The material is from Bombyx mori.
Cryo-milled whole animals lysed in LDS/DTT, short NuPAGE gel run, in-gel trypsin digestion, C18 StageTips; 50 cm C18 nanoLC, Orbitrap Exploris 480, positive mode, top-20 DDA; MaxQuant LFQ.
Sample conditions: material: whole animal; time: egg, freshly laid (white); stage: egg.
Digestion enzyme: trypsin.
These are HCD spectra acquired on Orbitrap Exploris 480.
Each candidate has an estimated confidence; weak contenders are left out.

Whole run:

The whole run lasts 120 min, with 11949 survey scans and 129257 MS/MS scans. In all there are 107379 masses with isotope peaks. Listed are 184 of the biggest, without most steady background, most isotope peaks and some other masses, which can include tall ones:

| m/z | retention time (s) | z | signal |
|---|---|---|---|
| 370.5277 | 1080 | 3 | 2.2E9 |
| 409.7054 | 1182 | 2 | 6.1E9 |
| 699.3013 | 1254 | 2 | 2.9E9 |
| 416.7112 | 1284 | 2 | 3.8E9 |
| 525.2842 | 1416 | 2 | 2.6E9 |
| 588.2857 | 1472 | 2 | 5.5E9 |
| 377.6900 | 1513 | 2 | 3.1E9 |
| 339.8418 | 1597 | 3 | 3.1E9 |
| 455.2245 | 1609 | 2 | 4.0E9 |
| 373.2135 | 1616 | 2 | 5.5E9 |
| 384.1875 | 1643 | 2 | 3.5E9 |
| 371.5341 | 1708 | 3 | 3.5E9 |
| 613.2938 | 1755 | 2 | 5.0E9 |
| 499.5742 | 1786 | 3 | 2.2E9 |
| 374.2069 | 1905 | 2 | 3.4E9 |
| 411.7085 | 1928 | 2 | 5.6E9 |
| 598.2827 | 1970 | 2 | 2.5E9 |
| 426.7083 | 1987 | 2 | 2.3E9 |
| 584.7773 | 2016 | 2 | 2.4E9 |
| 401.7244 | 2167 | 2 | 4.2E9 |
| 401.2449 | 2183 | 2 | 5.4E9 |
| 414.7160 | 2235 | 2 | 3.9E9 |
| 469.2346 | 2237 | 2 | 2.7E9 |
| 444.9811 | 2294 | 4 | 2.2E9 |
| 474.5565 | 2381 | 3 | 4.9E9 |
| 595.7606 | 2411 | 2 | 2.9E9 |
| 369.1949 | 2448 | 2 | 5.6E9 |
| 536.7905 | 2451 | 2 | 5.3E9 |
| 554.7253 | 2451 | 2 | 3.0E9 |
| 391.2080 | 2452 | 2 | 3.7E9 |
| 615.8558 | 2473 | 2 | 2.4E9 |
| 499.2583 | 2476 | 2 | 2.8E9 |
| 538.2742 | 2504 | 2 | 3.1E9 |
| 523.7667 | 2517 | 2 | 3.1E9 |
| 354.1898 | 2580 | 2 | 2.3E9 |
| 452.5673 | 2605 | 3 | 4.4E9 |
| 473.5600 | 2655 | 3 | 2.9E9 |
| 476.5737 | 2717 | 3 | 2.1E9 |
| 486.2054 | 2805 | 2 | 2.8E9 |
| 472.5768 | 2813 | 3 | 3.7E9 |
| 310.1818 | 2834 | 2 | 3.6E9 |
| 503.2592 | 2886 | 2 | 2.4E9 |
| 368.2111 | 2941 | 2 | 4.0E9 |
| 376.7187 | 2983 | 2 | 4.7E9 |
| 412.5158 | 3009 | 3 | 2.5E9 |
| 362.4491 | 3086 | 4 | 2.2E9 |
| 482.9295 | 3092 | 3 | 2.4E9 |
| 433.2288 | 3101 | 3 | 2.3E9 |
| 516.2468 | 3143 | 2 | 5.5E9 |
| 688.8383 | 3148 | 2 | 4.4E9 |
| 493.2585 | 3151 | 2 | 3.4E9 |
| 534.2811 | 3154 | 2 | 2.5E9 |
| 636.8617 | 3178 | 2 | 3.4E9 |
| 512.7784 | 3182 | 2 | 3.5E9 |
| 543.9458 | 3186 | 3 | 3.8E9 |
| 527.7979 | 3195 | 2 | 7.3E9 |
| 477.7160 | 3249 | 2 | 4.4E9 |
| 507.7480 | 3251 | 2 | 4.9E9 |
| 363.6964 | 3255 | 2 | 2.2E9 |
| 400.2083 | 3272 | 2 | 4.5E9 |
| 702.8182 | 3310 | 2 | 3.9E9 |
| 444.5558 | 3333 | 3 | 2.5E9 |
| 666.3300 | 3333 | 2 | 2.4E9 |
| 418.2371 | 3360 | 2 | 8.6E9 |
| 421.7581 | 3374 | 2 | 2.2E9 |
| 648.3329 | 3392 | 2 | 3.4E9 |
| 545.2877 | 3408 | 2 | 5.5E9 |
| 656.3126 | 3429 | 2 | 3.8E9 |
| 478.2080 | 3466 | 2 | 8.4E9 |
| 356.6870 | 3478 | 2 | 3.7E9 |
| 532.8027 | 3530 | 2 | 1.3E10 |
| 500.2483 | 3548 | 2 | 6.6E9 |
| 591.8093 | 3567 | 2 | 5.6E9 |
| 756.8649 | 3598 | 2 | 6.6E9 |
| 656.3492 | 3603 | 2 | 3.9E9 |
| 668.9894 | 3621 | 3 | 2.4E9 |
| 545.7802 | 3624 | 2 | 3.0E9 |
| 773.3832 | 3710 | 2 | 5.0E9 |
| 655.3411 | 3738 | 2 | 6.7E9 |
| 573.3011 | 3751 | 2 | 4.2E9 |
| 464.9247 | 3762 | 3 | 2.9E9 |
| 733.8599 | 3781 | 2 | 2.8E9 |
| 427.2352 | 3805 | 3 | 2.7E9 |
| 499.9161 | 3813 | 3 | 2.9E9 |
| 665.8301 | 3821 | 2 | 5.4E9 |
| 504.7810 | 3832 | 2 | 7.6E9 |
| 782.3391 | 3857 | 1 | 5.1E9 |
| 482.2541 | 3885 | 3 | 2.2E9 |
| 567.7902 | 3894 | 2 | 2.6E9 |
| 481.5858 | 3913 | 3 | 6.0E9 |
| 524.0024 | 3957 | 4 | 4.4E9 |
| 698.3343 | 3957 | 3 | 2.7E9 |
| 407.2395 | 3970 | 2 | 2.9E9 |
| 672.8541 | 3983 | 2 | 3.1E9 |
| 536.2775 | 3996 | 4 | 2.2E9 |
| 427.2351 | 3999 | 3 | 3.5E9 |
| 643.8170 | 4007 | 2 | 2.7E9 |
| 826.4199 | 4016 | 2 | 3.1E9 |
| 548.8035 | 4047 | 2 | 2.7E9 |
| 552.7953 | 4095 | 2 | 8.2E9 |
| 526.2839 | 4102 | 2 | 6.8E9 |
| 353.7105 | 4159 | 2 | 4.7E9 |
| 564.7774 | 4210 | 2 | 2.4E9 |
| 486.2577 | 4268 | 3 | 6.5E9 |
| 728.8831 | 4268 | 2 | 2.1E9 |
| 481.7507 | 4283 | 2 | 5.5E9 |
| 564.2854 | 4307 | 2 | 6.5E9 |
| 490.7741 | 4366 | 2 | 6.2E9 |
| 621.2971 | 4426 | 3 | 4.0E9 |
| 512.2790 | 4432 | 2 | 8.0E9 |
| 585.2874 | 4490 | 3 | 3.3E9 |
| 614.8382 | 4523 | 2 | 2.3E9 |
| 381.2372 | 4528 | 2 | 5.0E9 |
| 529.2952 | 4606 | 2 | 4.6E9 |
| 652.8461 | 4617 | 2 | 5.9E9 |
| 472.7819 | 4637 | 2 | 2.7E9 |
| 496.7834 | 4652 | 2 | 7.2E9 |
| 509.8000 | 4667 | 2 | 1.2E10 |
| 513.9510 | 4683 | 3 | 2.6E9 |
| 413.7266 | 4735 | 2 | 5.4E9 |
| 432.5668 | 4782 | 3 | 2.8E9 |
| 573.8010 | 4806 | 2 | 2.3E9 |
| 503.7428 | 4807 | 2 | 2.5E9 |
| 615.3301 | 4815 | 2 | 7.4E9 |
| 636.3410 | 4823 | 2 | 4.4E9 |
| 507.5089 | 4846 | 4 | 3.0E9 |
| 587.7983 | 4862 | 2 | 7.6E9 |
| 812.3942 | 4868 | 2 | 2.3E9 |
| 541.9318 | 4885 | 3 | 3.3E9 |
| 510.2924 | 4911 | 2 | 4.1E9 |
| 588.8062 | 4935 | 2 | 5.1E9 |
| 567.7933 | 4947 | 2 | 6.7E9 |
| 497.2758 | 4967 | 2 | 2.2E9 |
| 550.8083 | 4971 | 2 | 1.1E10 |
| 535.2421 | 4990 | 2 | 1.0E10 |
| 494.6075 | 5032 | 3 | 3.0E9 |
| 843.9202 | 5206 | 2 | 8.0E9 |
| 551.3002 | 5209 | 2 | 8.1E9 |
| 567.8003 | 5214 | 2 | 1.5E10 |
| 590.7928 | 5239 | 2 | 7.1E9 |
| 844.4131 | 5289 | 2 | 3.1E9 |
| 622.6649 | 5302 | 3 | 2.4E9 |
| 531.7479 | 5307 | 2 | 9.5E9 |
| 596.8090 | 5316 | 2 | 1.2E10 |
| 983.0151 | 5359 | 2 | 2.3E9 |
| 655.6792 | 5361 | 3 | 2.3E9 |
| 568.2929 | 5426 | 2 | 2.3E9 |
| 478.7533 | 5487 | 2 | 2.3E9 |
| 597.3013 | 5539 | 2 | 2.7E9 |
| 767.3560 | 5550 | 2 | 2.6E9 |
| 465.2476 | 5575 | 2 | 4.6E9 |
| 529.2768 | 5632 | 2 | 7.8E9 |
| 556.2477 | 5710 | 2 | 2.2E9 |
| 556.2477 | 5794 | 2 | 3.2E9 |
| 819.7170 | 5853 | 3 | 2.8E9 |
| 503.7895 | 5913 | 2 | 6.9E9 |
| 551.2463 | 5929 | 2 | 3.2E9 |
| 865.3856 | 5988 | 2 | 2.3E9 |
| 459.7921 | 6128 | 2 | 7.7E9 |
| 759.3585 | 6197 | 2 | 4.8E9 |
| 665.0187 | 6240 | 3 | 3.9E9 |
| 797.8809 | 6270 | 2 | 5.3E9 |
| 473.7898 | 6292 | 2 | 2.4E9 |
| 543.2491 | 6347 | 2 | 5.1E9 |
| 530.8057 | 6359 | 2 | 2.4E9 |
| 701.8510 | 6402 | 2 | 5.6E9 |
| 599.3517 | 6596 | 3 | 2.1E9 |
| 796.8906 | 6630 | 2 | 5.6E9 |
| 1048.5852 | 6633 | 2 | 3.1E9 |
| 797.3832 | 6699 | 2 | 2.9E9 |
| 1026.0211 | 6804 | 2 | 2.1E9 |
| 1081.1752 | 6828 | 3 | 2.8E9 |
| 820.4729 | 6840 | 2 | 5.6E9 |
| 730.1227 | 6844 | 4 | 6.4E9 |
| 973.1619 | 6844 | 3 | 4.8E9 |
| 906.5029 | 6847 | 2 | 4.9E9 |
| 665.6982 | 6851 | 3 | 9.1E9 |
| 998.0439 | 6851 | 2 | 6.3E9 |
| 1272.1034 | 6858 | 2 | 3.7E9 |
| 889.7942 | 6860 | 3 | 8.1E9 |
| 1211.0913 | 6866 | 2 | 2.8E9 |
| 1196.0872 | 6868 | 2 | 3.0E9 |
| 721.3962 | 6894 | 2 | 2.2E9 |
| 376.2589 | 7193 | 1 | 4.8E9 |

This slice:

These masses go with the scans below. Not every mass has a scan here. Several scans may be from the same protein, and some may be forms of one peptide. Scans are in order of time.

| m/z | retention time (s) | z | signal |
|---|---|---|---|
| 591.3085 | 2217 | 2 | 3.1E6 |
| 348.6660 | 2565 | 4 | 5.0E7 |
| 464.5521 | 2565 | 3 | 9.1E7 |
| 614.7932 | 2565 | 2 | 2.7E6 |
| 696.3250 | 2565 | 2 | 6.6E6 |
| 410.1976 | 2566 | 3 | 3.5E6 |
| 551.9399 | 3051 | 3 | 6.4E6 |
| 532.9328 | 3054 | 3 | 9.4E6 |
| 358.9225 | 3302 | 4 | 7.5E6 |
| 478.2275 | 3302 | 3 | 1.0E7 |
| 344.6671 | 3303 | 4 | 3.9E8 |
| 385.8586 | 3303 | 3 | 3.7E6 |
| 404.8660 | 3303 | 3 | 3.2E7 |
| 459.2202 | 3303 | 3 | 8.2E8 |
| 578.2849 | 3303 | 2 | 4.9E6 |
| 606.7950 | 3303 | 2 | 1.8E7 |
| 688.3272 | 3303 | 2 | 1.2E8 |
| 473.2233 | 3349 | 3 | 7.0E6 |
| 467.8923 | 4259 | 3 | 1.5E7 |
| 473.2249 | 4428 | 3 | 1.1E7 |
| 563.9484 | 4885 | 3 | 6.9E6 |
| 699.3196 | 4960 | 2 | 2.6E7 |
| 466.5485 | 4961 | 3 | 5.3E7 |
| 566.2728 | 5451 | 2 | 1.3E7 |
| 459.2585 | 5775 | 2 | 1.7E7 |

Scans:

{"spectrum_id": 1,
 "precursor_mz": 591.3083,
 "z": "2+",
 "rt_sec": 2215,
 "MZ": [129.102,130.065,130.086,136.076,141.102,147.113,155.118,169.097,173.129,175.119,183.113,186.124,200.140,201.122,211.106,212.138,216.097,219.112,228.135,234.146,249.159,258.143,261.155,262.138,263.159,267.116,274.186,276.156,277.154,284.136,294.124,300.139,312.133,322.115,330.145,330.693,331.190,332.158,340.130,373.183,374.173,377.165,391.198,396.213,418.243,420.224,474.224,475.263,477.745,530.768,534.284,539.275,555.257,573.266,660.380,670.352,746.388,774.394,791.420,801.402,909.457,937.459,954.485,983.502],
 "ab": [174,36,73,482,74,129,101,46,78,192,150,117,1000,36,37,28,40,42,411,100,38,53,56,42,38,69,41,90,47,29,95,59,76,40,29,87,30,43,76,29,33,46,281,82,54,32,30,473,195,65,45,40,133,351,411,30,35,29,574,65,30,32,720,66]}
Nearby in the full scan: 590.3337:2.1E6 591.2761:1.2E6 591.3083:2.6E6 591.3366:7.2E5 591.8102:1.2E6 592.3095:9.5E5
Proposed peptides:
1. NLYMK[Carbamidomethyl]GGSVR | 75%
Annotated peaks: 136.076 = imm. Y, 175.119 = y1, 200.140 = a2, 211.106 = b2-17, 228.135 = b2, 249.159 = internal LY-28, 274.186 = y2, 277.154 = internal LY, 330.693 = y6^2, 373.183 = b3-18, 374.173 = b3-17, 391.198 = b3, 396.213 = y7^2, 418.243 = y4, 475.263 = y5, 477.745 = y8^2, 534.284 = y9^2, 660.380 = y6, 774.394 = y7-17, 791.420 = y7, 937.459 = y8-17, 954.485 = y8

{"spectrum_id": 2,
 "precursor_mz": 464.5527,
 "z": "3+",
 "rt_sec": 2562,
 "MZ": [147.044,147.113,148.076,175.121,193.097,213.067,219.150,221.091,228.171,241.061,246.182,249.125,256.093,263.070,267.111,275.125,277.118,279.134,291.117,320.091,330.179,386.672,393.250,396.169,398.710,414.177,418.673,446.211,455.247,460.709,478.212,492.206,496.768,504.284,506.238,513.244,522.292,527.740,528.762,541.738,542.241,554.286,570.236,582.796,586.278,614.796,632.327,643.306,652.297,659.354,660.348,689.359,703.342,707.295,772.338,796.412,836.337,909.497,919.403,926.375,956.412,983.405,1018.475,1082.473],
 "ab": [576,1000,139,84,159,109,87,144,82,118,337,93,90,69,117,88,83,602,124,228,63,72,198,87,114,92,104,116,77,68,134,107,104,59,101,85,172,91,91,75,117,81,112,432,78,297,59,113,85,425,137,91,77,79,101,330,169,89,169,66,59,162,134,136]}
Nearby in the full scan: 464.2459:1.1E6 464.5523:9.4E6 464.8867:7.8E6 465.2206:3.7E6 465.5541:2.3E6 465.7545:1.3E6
Proposed peptides:
1. YGDM[Oxidation]LHHEFVK | 99%
Annotated peaks: 147.113 = y1, 193.097 = a2, 221.091 = b2, 228.171 = y2-18, 246.182 = y2, 320.091 = internal GDM[Oxidation], 330.179 = y5^2, 393.250 = y3, 396.169 = internal HEF-18, 398.710 = y6^2, 414.177 = internal HEF, 455.247 = y7^2, 496.768 = y8-64^2, 504.284 = y4-18, 513.244 = internal HEFV, 522.292 = y4, 528.762 = y8^2, 554.286 = y9-64^2, 582.796 = y10-64^2, 586.278 = y9^2, 614.796 = y10^2, 659.354 = y5, 796.412 = y6, 909.497 = y7, 1082.473 = b9-64

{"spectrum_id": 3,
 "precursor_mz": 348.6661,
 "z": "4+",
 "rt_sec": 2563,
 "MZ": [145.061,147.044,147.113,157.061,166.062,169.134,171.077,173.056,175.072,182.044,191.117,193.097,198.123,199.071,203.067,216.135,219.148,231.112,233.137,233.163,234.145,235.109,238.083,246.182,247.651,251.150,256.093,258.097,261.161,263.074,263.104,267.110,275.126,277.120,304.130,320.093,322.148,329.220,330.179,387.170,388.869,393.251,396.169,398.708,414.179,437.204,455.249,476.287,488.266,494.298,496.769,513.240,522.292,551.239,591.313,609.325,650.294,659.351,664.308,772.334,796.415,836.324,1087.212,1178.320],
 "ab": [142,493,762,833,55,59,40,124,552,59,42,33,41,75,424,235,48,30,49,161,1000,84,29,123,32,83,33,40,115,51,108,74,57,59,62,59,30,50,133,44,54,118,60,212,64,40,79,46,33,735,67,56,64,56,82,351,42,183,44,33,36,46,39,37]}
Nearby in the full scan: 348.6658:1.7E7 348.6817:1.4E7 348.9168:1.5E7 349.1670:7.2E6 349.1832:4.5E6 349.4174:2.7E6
The same neutral mass as scan 2, in a different charge state and at about the same time. The peaks in common include scan 2's y2, y3, y4, y5, y5^2, y6, y6^2 and y7^2.
Proposed peptides:
1. YGDM[Oxidation]LHHEFVK | 99%
Annotated peaks: 147.113 = y1, 193.097 = a2, 246.182 = y2, 330.179 = y5^2, 393.251 = y3, 398.708 = y6^2, 455.249 = y7^2, 522.292 = y4, 659.351 = y5, 796.415 = y6

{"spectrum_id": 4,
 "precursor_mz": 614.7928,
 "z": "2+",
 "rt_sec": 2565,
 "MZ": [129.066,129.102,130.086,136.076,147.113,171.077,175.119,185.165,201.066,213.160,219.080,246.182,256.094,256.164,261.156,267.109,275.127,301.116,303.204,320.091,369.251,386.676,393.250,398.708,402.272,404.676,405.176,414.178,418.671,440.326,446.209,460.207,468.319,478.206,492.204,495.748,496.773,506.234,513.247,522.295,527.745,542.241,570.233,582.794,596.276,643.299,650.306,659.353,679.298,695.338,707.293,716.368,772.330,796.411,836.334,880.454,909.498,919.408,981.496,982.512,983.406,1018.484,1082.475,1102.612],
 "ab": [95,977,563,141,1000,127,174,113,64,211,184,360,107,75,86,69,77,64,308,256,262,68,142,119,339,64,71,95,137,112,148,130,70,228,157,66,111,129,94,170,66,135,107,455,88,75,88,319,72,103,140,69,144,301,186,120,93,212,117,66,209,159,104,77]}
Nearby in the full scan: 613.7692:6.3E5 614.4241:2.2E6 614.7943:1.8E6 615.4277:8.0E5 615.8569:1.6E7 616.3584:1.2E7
Relative to scan 3, the neutral mass is about 163.06 Da lighter. The two peak together, so the shorter may have broken off the longer in the ion source. The peaks in common include scan 3's y1, y2, y3, y4, y5, y6 and y6^2.
Proposed peptides:
1. GDM[Oxidation]LHHEFVK | 99%
Annotated peaks: 129.102 = y1-18, 130.086 = y1-17, 147.113 = y1, 246.182 = y2, 256.094 = b3-64, 320.091 = b3, 393.250 = y3, 398.708 = y6^2, 414.178 = internal HEF, 418.671 = b7^2, 492.204 = b8^2, 506.234 = b5-64, 513.247 = internal HEFV, 522.295 = y4, 542.241 = a5, 570.233 = b5, 582.794 = precursor-64^2, 643.299 = b6-64, 659.353 = y5, 679.298 = a6, 707.293 = b6, 796.411 = y6, 836.334 = b7, 909.498 = y7, 919.408 = b8-64, 983.406 = b8, 1082.475 = b9

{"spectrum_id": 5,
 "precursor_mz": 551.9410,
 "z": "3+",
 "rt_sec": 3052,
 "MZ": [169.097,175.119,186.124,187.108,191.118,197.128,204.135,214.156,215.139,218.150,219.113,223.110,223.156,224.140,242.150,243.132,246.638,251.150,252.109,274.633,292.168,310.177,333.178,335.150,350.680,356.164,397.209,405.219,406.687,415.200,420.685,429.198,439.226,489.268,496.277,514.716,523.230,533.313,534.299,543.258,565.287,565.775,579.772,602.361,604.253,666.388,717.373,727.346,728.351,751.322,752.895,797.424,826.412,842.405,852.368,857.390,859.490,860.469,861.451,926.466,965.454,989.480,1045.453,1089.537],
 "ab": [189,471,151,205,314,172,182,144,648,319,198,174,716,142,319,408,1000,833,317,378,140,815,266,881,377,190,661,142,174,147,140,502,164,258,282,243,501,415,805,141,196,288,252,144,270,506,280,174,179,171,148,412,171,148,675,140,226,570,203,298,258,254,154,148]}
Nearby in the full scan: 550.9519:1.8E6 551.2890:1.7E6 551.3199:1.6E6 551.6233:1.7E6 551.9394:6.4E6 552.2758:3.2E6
Proposed peptides:
1. HNQK[Carbamidomethyl]YEMGLVSYK | 70%
Annotated peaks: 252.109 = b2, 274.633 = b4-17^2, 292.168 = y2-18, 310.177 = y2, 356.164 = b5-17^2, 397.209 = y3, 420.685 = b6-17^2, 429.198 = b6^2, 496.277 = y4, 514.716 = b8-17^2, 523.230 = b8^2, 565.287 = b4, 579.772 = b9^2, 666.388 = y6, 728.351 = b5, 797.424 = y7, 857.390 = b6, 926.466 = y8, 1045.453 = b8, 1089.537 = y9

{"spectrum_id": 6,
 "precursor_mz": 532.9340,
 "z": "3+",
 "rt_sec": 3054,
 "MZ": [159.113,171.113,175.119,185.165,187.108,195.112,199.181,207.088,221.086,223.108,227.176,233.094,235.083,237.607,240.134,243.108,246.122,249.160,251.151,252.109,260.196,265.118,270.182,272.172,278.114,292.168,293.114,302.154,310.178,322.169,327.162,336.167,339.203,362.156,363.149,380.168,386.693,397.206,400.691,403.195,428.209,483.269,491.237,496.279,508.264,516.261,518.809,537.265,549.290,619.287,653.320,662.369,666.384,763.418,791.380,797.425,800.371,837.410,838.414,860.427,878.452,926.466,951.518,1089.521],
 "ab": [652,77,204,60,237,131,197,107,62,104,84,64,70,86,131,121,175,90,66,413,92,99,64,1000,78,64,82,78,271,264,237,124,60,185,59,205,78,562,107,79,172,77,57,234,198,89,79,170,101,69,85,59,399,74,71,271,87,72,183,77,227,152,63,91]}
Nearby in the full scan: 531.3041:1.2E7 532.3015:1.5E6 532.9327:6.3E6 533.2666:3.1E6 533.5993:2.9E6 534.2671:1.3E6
Proposed peptides:
1. HNQKYEMGLVSYK | 99%
Annotated peaks: 235.083 = b2-17, 246.122 = b4-17^2, 252.109 = b2, 270.182 = internal GLV, 292.168 = y2-18, 302.154 = internal MGL, 310.178 = y2, 327.162 = b5-18^2, 336.167 = b5^2, 362.156 = b3-18, 380.168 = b3, 397.206 = y3, 400.691 = b6^2, 491.237 = b4-17, 496.279 = y4, 508.264 = b4, 653.320 = b5-18, 666.384 = y6, 797.425 = y7, 800.371 = b6, 926.466 = y8, 1089.521 = y9

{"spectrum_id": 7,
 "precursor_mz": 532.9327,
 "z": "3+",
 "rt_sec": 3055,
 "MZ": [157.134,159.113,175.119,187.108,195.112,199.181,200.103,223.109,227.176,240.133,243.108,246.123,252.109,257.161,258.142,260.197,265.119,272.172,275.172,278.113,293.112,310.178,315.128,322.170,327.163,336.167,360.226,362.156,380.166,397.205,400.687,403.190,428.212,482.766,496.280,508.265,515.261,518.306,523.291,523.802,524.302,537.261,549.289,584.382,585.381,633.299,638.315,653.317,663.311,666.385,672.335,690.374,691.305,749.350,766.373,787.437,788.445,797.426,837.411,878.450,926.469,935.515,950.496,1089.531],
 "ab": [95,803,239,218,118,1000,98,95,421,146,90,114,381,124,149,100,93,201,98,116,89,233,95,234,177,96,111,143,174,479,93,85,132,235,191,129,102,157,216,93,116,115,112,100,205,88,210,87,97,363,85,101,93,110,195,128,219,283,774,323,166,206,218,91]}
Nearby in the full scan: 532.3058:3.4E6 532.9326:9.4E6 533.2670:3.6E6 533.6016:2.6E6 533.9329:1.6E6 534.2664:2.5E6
The same precursor as scan 6 and at about the same time. Recurring here: scan 6's b6^2, y2, y3, y4, y6, y7, y8 and y9.
Proposed peptides:
1. HNQKYEMGLVSYK | 99%
Annotated peaks: 240.133 = y4-17^2, 246.123 = b4-17^2, 252.109 = b2, 310.178 = y2, 327.163 = b5-18^2, 336.167 = b5^2, 362.156 = b3-18, 380.166 = b3, 397.205 = y3, 400.687 = b6^2, 496.280 = y4, 508.265 = b4, 653.317 = b5-18, 666.385 = y6, 797.426 = y7, 926.469 = y8, 1089.531 = y9
Probably mixed in: ILAQDYNVK (2+, m/z 532.29): 227.176 = b2, 360.226 = y3, 523.291 = y4, 638.315 = y5, 766.373 = y6, 837.411 = y7, 950.496 = y8

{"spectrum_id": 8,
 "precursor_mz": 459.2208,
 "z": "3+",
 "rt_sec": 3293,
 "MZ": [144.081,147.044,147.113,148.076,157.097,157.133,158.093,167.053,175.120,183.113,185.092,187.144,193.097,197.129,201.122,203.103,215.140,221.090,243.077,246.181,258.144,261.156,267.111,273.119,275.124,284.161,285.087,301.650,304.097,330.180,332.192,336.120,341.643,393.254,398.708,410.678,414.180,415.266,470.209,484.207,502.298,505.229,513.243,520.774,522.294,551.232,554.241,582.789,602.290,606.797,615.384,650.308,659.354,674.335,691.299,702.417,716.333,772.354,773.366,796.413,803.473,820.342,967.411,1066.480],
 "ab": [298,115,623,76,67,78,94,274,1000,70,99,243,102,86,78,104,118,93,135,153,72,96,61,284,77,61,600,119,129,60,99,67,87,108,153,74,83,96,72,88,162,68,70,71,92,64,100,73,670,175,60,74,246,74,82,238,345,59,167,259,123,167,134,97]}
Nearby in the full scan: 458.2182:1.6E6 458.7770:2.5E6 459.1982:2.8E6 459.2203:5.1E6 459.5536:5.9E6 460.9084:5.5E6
Relative to scan 3, the neutral mass is about 15.99 Da lighter. The peaks in common include scan 3's y1, y2, y3, y4, y5, y5^2, y6 and y6^2.
Proposed peptides:
1. YGDMLHHEFVK | 99%
Annotated peaks: 147.113 = y1, 193.097 = a2, 197.129 = y3^2, 221.090 = b2, 246.181 = y2, 304.097 = internal GDM, 330.180 = y5^2, 336.120 = b3, 393.254 = y3, 398.708 = y6^2, 414.180 = internal HEF, 513.243 = internal HEFV, 520.774 = y8^2, 522.294 = y4, 606.797 = y10^2, 659.354 = y5, 796.413 = y6

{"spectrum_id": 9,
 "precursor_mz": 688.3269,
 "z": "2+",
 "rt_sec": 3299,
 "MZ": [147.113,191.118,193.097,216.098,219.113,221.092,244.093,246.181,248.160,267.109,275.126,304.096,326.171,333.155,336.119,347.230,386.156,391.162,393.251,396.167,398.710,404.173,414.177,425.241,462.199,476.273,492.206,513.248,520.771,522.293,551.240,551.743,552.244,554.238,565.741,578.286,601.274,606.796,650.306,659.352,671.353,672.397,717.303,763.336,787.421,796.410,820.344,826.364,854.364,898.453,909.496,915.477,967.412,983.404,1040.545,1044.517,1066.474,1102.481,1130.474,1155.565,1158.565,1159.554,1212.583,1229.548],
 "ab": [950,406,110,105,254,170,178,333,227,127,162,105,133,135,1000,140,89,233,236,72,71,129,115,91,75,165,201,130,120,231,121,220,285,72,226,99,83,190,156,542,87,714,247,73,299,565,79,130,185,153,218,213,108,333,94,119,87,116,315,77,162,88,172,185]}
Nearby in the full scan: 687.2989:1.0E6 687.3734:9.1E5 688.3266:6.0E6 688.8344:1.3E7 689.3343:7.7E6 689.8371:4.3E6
Same neutral mass as scan 8, in a different charge state and at about the same time. The peaks in common include that scan's y2, y3, y4, y5, y6, y6^2, y8^2 and y10^2.
Proposed peptides:
1. YGDMLHHEFVK | 99%
Annotated peaks: 147.113 = y1, 193.097 = a2, 221.092 = b2, 246.181 = y2, 267.109 = internal HE, 275.126 = internal HH, 304.096 = internal GDM, 336.119 = b3, 393.251 = y3, 396.167 = internal HEF-18, 398.710 = y6^2, 414.177 = internal HEF, 492.206 = b8^2, 513.248 = internal HEFV, 520.771 = y8^2, 522.293 = y4, 551.240 = internal HHEF, 565.741 = b9^2, 578.286 = y9^2, 606.796 = y10^2, 659.352 = y5, 717.303 = b6, 796.410 = y6, 826.364 = a7, 854.364 = b7, 909.496 = y7, 983.404 = b8, 1040.545 = y8, 1102.481 = a9, 1130.474 = b9, 1155.565 = y9, 1212.583 = y10, 1229.548 = b10
Probably mixed in: FANEQDPVEVTK (2+, m/z 688.83): 219.113 = b2, 248.160 = y2, 333.155 = b3, 347.230 = y3, 462.199 = b4, 476.273 = y4, 672.397 = y6, 787.421 = y7, 915.477 = y8, 1044.517 = y9, 1158.565 = y10

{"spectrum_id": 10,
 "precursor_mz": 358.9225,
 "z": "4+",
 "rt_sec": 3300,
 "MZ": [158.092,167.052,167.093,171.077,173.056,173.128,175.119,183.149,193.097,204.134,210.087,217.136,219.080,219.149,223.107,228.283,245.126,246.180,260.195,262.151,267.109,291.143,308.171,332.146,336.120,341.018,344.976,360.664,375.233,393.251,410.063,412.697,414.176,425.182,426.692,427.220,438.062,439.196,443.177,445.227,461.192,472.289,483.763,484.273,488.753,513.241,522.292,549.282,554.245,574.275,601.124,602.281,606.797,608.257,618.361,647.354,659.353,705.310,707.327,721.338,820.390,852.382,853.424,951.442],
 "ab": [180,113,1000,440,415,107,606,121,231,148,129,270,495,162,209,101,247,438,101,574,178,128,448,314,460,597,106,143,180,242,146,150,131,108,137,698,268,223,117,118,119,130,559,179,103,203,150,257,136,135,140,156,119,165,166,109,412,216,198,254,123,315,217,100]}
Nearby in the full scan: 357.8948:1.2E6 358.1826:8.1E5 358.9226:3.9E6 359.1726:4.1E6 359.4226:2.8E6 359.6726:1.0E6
Compared with scan 8, this peptide measures about 57.02 Da heavier. Shared peaks include scan 8's b3, y2, y3, y4 and y5. Moved by the same mass, divided by the ion's charge: scan 8's y6 to 853.424, y6^2 to 427.220, y8^2 to 549.282.
Proposed peptides:
1. YGDMLH[Carbamidomethyl]HEFVK | 90%
Annotated peaks: 193.097 = a2, 246.180 = y2, 336.120 = b3, 393.251 = y3, 414.176 = internal HEF, 427.220 = y6^2, 443.177 = internal H[Carbamidomethyl]HE-18, 461.192 = internal H[Carbamidomethyl]HE, 483.763 = y7^2, 522.292 = y4, 549.282 = y8^2, 574.275 = internal LH[Carbamidomethyl]HE, 606.797 = y9^2, 608.257 = internal H[Carbamidomethyl]HEF, 659.353 = y5, 853.424 = y6

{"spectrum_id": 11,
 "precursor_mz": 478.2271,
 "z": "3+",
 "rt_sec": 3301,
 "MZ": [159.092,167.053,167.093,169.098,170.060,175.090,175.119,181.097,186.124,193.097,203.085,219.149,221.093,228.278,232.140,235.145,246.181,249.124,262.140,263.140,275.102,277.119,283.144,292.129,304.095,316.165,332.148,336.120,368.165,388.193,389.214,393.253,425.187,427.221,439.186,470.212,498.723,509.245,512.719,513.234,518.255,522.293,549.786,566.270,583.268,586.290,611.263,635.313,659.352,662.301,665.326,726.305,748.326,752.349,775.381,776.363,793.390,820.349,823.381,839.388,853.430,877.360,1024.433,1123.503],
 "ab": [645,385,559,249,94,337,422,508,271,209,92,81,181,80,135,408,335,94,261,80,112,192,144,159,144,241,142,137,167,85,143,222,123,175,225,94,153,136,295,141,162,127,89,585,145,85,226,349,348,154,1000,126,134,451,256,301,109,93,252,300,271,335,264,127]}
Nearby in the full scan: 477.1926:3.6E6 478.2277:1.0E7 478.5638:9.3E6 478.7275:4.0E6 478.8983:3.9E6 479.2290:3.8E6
The same neutral mass as scan 10, in a different charge state and at about the same time. Shared peaks include scan 10's b3, y2, y3, y4, y5, y6 and y6^2.
Proposed peptides:
1. YGDMLH[Carbamidomethyl]HEFVK | 75%
Annotated peaks: 193.097 = a2, 203.085 = b2-18, 221.093 = b2, 246.181 = y2, 336.120 = b3, 393.253 = y3, 427.221 = y6^2, 522.293 = y4, 635.313 = y10^2, 659.352 = y5, 853.430 = y6

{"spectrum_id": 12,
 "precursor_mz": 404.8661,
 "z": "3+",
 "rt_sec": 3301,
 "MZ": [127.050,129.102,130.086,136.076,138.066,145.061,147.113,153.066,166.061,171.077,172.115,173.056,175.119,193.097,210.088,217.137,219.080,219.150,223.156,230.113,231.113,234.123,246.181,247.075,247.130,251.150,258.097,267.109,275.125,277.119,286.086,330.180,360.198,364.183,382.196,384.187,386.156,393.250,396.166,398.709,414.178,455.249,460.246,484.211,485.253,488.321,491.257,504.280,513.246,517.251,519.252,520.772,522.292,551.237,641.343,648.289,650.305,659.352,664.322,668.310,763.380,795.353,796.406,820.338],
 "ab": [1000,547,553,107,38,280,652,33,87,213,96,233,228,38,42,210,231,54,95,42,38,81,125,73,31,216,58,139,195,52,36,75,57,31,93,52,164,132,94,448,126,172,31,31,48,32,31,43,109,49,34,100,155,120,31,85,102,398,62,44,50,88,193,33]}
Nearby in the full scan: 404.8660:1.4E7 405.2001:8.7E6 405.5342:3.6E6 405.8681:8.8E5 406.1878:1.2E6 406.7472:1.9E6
Relative to scan 4, the neutral mass is about 15.99 Da lighter. Shared peaks include that scan's y1, y2, y3, y4, y5, y6 and y6^2. Moved by the same mass, divided by the ion's charge: that scan's b7 to 820.338, b8^2 to 484.211.
Proposed peptides:
1. GDMLHHEFVK | 99%
Annotated peaks: 129.102 = y1-18, 130.086 = y1-17, 145.061 = a2, 147.113 = y1, 173.056 = b2, 219.080 = internal DM-28, 223.156 = internal LH-28, 246.181 = y2, 247.075 = internal DM, 247.130 = internal HH-28, 251.150 = internal LH, 267.109 = internal HE, 275.125 = internal HH, 277.119 = internal EF, 286.086 = b3-18, 330.180 = y5^2, 393.250 = y3, 396.166 = internal HEF-18, 398.709 = y6^2, 414.178 = internal HEF, 455.249 = y7^2, 484.211 = b8^2, 504.280 = y4-18, 513.246 = internal HEFV, 517.251 = internal LHHE, 519.252 = internal MLHH, 520.772 = y8^2, 522.292 = y4, 551.237 = internal HHEF, 641.343 = y5-18, 659.352 = y5, 796.406 = y6, 820.338 = b7

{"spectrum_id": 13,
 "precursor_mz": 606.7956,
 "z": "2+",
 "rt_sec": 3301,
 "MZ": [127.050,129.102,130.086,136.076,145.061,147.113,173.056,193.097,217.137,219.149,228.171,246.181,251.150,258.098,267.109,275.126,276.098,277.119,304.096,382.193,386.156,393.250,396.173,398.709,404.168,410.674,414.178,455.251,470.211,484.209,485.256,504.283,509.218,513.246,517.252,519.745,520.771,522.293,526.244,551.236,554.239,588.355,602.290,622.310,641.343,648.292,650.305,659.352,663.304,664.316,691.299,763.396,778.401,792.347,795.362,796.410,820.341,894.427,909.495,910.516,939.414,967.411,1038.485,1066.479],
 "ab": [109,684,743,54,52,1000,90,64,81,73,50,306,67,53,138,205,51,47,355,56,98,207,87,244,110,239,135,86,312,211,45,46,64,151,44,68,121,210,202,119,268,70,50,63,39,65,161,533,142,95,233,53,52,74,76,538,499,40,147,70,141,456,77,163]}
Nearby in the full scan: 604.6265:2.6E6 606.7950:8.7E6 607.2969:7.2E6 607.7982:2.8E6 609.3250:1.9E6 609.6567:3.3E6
Same neutral mass as scan 12, at another charge and at about the same time. Shared peaks include that scan's y2, y3, y4, y5, y6, y6^2, y7^2 and y8^2.
Proposed peptides:
1. GDMLHHEFVK | 99%
Annotated peaks: 129.102 = y1-18, 130.086 = y1-17, 145.061 = a2, 147.113 = y1, 173.056 = b2, 228.171 = y2-18, 246.181 = y2, 251.150 = internal LH, 267.109 = internal HE, 275.126 = internal HH, 277.119 = internal EF, 304.096 = b3, 382.193 = internal MLH, 386.156 = internal HHE-18, 393.250 = y3, 398.709 = y6^2, 404.168 = internal HHE, 410.674 = b7^2, 414.178 = internal HEF, 455.251 = y7^2, 484.209 = b8^2, 504.283 = y4-18, 513.246 = internal HEFV, 517.252 = internal LHHE, 520.771 = y8^2, 522.293 = y4, 526.244 = a5, 551.236 = internal HHEF, 554.239 = b5, 641.343 = y5-18, 659.352 = y5, 663.304 = a6, 691.299 = b6, 778.401 = y6-18, 792.347 = a7, 796.410 = y6, 820.341 = b7, 909.495 = y7, 939.414 = a8, 967.411 = b8, 1038.485 = a9, 1066.479 = b9

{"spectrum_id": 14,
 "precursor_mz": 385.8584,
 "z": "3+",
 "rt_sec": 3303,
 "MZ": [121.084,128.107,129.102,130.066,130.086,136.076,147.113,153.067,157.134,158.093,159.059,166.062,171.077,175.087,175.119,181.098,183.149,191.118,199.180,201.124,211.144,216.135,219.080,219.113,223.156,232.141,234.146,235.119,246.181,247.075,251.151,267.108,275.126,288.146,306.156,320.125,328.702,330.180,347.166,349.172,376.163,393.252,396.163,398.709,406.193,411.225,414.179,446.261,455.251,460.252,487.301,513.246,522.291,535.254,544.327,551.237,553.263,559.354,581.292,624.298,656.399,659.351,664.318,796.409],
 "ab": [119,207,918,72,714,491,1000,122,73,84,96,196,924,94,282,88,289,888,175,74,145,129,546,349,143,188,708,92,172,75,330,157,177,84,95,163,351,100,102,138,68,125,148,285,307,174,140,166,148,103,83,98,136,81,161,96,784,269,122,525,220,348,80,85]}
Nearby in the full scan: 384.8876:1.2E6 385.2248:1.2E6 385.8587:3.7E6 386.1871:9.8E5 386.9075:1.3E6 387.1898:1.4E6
Against scan 12, the neutral mass is about 57.02 Da lighter. The two peak together, so the shorter may have broken off the longer in the ion source. Recurring here: that scan's y2, y3, y4, y5, y5^2, y6, y6^2 and y7^2.
Proposed peptides:
1. DMLHHEFVK | 99%
Annotated peaks: 129.102 = y1-18, 130.086 = y1-17, 147.113 = y1, 219.080 = a2, 246.181 = y2, 247.075 = b2, 330.180 = y5^2, 393.252 = y3, 396.163 = internal HEF-18, 398.709 = y6^2, 414.179 = internal HEF, 455.251 = y7^2, 513.246 = internal HEFV, 522.291 = y4, 551.237 = internal HHEF, 659.351 = y5, 796.409 = y6

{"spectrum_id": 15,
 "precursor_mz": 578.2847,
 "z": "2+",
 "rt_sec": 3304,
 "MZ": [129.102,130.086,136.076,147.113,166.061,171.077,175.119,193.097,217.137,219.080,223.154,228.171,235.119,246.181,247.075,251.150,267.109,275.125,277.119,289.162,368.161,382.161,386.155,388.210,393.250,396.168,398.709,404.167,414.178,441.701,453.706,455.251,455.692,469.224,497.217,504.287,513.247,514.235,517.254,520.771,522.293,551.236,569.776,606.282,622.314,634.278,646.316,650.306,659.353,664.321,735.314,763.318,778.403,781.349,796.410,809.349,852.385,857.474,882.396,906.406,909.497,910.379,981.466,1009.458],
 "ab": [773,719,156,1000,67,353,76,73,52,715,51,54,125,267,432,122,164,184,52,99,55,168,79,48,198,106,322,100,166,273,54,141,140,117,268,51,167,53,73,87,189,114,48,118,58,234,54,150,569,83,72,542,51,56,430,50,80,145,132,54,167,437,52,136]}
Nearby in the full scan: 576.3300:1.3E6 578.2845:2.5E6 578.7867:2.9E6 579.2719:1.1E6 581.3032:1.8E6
Same neutral mass as scan 14, in a different charge state and at about the same time. The peaks in common include that scan's y1, y2, y3, y4, y5, y6, y6^2 and y7^2.
Proposed peptides:
1. DMLHHEFVK | 99%
Annotated peaks: 129.102 = y1-18, 130.086 = y1-17, 147.113 = y1, 219.080 = a2, 223.154 = internal LH-28, 228.171 = y2-18, 246.181 = y2, 247.075 = b2, 251.150 = internal LH, 267.109 = internal HE, 275.125 = internal HH, 277.119 = internal EF, 382.161 = b6^2, 386.155 = internal HHE-18, 388.210 = internal LHH, 393.250 = y3, 396.168 = internal HEF-18, 398.709 = y6^2, 404.167 = internal HHE, 414.178 = internal HEF, 455.251 = y7^2, 469.224 = a4, 497.217 = b4, 504.287 = y4-18, 513.247 = internal HEFV, 517.254 = internal LHHE, 520.771 = y8^2, 522.293 = y4, 551.236 = internal HHEF, 569.776 = precursor-17^2, 606.282 = a5, 634.278 = b5, 659.353 = y5, 763.318 = b6, 778.403 = y6-18, 796.410 = y6, 909.497 = y7, 981.466 = a8, 1009.458 = b8

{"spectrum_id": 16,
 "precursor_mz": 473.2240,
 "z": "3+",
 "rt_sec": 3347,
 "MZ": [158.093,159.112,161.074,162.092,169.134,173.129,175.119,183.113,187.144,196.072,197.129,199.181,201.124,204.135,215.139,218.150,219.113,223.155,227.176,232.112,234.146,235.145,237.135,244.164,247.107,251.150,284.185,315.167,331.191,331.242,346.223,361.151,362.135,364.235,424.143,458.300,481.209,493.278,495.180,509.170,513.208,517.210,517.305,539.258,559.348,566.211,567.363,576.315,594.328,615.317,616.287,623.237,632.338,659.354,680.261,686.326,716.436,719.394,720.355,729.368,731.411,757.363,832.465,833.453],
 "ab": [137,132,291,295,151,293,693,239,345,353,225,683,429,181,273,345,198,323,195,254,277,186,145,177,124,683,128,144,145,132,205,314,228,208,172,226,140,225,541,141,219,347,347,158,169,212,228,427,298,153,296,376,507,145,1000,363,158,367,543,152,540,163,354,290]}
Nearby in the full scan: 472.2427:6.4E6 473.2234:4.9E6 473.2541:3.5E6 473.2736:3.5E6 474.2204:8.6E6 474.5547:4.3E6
Proposed peptides: no confident match

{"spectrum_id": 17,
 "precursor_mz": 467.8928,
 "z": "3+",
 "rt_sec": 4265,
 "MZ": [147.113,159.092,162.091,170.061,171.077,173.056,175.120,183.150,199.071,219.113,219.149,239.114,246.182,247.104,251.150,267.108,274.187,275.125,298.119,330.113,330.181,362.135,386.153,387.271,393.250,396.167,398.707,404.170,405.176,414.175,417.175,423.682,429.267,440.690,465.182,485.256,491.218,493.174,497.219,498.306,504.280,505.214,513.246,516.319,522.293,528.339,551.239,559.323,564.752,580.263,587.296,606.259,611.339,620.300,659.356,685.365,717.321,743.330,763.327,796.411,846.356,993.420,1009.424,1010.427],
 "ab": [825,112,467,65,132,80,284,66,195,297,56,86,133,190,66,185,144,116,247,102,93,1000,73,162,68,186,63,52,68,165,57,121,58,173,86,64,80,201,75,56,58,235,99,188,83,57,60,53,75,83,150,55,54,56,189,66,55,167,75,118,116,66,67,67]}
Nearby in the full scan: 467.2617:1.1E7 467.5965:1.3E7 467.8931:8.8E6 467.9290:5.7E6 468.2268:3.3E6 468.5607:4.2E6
Against scan 8, this peptide measures about 26.02 Da heavier. Shared peaks include that scan's y1, y2, y3, y4, y5, y5^2, y6 and y6^2. Shifted by that mass: scan 8's b2 to 247.104, b3 to 362.135.
Proposed peptides:
1. [Delta:H(2)C(2)]-YGDMLHHEFVK | 90%
Annotated peaks: 147.113 = y1, 162.091 = a1, 173.056 = internal GD, 219.113 = a2, 239.114 = internal HE-28, 246.182 = y2, 247.104 = b2, 251.150 = internal LH, 267.108 = internal HE, 275.125 = internal HH, 330.181 = y5^2, 362.135 = b3, 393.250 = y3, 396.167 = internal HEF-18, 398.707 = y6^2, 404.170 = internal HHE, 414.175 = internal HEF, 440.690 = b7^2, 465.182 = a4, 493.174 = b4, 497.219 = internal DMLH, 504.280 = y4-18, 505.214 = b8^2, 513.246 = internal HEFV, 522.293 = y4, 551.239 = internal HHEF, 606.259 = b5, 659.356 = y5, 743.330 = b6, 796.411 = y6, 1009.424 = b8, 1010.427 = b8 isotope

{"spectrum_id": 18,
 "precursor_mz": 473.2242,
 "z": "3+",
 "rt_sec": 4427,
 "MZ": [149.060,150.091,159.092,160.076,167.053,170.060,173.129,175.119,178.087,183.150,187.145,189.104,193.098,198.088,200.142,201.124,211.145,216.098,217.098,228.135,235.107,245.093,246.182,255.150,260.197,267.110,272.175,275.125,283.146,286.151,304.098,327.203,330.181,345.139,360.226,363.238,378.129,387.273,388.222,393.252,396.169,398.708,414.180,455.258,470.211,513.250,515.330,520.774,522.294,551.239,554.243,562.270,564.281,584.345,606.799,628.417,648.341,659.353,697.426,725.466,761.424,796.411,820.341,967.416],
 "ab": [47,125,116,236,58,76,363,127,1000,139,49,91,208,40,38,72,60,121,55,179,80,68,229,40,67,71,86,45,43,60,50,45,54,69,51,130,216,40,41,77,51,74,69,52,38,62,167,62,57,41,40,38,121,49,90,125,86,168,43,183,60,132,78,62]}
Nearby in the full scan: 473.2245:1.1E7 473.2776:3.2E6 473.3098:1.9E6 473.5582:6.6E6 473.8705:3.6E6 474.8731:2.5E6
Compared with scan 10, this peptide measures about 15.01 Da lighter. The peaks in common include scan 10's y2, y3, y4 and y5.
Proposed peptides:
1. [Acetyl]-YGDMLHHEFVK | 85%
Annotated peaks: 178.087 = a1, 235.107 = a2, 245.093 = b2-18, 246.182 = y2, 304.098 = internal GDM, 330.181 = y5^2, 378.129 = b3, 393.252 = y3, 396.169 = internal HEF-18, 398.708 = y6^2, 414.180 = internal HEF, 455.258 = y7^2, 513.250 = internal HEFV, 520.774 = y8^2, 522.294 = y4, 551.239 = internal HHEF, 606.799 = y10^2, 659.353 = y5, 796.411 = y6

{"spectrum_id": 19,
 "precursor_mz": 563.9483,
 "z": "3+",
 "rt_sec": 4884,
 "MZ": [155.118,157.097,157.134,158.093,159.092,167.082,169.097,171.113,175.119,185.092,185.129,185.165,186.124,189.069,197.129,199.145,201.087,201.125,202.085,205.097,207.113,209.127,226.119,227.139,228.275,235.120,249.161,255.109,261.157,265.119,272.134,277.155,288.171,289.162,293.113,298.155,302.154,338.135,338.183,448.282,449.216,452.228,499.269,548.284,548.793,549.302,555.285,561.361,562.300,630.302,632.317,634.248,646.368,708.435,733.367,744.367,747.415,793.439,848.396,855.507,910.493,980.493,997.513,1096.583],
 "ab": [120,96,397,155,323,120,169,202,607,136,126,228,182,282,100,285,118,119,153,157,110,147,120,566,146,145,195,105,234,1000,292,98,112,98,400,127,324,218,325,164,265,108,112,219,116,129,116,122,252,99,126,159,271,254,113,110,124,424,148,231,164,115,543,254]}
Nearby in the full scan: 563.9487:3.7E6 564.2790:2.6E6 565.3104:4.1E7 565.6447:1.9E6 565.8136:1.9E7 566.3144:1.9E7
Proposed peptides:
1. YEMGLVSYK[Carbamidomethyl]LGMNK | 90%
Annotated peaks: 261.157 = y2, 265.119 = a2, 293.113 = b2, 302.154 = internal MGL, 449.216 = y4, 499.269 = y8^2, 548.793 = y9^2, 549.302 = internal SYK[Carbamidomethyl]L, 562.300 = y5, 747.415 = y6, 910.493 = y7, 980.493 = y8-17, 997.513 = y8, 1096.583 = y9

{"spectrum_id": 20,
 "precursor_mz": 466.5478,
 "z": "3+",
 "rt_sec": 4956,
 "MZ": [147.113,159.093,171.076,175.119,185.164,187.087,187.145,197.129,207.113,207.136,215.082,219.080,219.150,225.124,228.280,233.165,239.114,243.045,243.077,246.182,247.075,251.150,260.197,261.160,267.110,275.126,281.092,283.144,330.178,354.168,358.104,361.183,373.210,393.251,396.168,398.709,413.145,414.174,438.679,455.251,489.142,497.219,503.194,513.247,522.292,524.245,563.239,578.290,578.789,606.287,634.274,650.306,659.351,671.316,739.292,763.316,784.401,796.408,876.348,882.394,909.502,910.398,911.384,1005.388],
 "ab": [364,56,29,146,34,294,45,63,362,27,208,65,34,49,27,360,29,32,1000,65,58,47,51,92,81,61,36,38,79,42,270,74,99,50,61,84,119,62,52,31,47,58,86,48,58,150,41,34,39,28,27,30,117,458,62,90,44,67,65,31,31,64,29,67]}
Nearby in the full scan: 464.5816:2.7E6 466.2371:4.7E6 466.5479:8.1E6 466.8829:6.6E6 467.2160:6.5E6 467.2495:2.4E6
Proposed peptides: no peptide assigned

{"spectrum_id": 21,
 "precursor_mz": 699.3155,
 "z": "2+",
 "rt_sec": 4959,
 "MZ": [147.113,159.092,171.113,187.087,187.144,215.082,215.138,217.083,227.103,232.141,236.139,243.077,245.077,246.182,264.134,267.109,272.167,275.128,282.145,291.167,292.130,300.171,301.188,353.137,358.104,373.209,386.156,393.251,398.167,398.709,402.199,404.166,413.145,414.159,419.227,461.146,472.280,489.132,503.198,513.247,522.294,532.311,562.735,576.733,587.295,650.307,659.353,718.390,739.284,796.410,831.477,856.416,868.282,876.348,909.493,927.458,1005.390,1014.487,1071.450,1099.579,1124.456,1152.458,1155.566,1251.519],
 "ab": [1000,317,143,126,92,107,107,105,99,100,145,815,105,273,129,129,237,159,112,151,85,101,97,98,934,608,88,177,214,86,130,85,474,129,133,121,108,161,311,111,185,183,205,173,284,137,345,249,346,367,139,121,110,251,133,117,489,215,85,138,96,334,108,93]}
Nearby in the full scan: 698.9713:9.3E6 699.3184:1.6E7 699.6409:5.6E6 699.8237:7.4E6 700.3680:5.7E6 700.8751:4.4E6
Proposed peptides: no confident match

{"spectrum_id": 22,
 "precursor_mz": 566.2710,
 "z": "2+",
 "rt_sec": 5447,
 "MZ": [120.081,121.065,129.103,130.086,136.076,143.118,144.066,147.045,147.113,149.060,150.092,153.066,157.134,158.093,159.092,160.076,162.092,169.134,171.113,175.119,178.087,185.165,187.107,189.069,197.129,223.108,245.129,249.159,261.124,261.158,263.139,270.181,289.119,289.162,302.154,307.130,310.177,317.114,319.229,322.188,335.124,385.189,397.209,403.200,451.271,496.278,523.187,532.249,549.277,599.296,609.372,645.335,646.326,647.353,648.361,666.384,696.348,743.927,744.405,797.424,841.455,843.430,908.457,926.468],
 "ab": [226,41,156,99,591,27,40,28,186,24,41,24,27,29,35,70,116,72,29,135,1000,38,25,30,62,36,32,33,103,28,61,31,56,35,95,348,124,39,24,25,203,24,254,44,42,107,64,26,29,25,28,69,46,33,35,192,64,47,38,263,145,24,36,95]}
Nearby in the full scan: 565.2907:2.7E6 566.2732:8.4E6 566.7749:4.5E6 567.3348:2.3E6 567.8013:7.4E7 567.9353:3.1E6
Against scan 7, this peptide measures about 465.25 Da lighter. The peaks in common include that scan's y2, y3, y4, y6, y7 and y8.
Proposed peptides:
1. [Acetyl]-YEMGLVSYK | 85%
Annotated peaks: 129.103 = y1-18, 130.086 = y1-17, 136.076 = imm. Y, 143.118 = internal GL-28, 147.113 = y1, 171.113 = internal GL, 178.087 = a1, 187.107 = internal VS, 189.069 = internal MG, 270.181 = internal GLV, 302.154 = internal MGL, 307.130 = a2, 310.177 = y2, 317.114 = b2-18, 335.124 = b2, 397.209 = y3, 496.278 = y4, 523.187 = b4, 666.384 = y6, 797.424 = y7, 908.457 = y8-18, 926.468 = y8

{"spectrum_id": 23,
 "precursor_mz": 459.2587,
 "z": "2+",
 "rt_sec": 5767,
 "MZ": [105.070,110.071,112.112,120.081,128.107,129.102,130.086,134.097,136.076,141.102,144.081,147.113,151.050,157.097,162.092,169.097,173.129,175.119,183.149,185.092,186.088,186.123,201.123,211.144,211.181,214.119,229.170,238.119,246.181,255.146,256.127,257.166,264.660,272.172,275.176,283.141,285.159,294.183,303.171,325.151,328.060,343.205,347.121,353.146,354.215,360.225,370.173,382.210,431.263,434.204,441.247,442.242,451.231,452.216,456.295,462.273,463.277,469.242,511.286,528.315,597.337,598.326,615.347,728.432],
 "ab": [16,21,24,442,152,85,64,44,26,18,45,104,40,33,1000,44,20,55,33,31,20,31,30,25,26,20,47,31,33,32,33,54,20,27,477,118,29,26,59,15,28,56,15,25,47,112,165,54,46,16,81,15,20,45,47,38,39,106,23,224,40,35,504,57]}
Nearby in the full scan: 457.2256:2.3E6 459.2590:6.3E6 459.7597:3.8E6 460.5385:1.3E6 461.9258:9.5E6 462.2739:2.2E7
Proposed peptides:
1. [Acetyl]-FISPANVK | 85%
Annotated peaks: 120.081 = imm. F, 129.102 = y1-18, 130.086 = y1-17, 141.102 = internal PA-28, 147.113 = y1, 157.097 = internal SP-28, 162.092 = a1, 169.097 = internal PA, 173.129 = internal IS-28, 185.092 = internal SP, 186.088 = internal AN, 186.123 = internal NV-28, 201.123 = internal IS, 214.119 = internal NV, 238.119 = internal SPA-18, 246.181 = y2, 256.127 = internal SPA, 264.660 = y5^2, 275.176 = a2, 283.141 = internal PAN, 285.159 = b2-18, 303.171 = b2, 360.225 = y3, 370.173 = internal SPAN, 382.210 = internal PANV, 431.263 = y4, 469.242 = b4-18, 511.286 = y5-17, 528.315 = y5, 597.337 = y6-18, 598.326 = y6-17, 615.347 = y6, 728.432 = y7

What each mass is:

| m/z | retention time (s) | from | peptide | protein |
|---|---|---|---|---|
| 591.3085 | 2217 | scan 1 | NLYMK[Carbamidomethyl]GGSVR (uncertain) | Fibroinase (Q6T9Z7), if the peptide is right |
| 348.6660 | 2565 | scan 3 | YGDM[Oxidation]LHHEFVK | Fibroinase (Q6T9Z7) |
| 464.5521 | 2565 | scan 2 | YGDM[Oxidation]LHHEFVK | Fibroinase (Q6T9Z7) |
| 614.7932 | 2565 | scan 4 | GDM[Oxidation]LHHEFVK | Fibroinase (Q6T9Z7) |
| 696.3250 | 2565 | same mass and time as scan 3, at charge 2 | YGDM[Oxidation]LHHEFVK | Fibroinase (Q6T9Z7) |
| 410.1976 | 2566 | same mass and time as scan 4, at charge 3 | GDM[Oxidation]LHHEFVK | Fibroinase (Q6T9Z7) |
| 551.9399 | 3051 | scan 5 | HNQK[Carbamidomethyl]YEMGLVSYK (uncertain) | Fibroinase (Q6T9Z7), if the peptide is right |
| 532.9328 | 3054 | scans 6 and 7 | HNQKYEMGLVSYK | Fibroinase (Q6T9Z7) |
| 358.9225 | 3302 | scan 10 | YGDMLH[Carbamidomethyl]HEFVK | Fibroinase (Q6T9Z7) |
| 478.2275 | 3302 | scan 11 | YGDMLH[Carbamidomethyl]HEFVK (uncertain) | Fibroinase (Q6T9Z7), if the peptide is right |
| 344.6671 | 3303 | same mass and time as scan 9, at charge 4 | YGDMLHHEFVK | Fibroinase (Q6T9Z7) |
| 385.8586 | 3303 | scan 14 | DMLHHEFVK | Fibroinase (Q6T9Z7) |
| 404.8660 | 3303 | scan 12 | GDMLHHEFVK | Fibroinase (Q6T9Z7) |
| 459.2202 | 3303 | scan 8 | YGDMLHHEFVK | Fibroinase (Q6T9Z7) |
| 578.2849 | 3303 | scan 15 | DMLHHEFVK | Fibroinase (Q6T9Z7) |
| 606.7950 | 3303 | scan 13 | GDMLHHEFVK | Fibroinase (Q6T9Z7) |
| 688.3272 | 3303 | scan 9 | YGDMLHHEFVK | Fibroinase (Q6T9Z7) |
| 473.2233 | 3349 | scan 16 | unassigned | - |
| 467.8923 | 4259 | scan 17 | [Delta:H(2)C(2)]-YGDMLHHEFVK | Fibroinase (Q6T9Z7) |
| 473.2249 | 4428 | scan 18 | [Acetyl]-YGDMLHHEFVK | Fibroinase (Q6T9Z7) |
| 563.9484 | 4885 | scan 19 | YEMGLVSYK[Carbamidomethyl]LGMNK | Fibroinase (Q6T9Z7) |
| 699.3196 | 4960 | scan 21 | unassigned | - |
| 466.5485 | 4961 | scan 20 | unassigned | - |
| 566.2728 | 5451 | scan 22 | [Acetyl]-YEMGLVSYK | Fibroinase (Q6T9Z7) |
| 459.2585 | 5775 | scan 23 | [Acetyl]-FISPANVK | Fibroinase (Q6T9Z7) |

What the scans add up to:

- Scans 2, 3, 4, 6, 7, 8, 9, 10, 12, 13, 14, 15, 17, 18, 19, 22 and 23: 7 peptides of Fibroinase (Q6T9Z7). These scans cover residues 61-89 and 116-123 of its 341 residues. Scans 1, 5 and 11 may belong here too.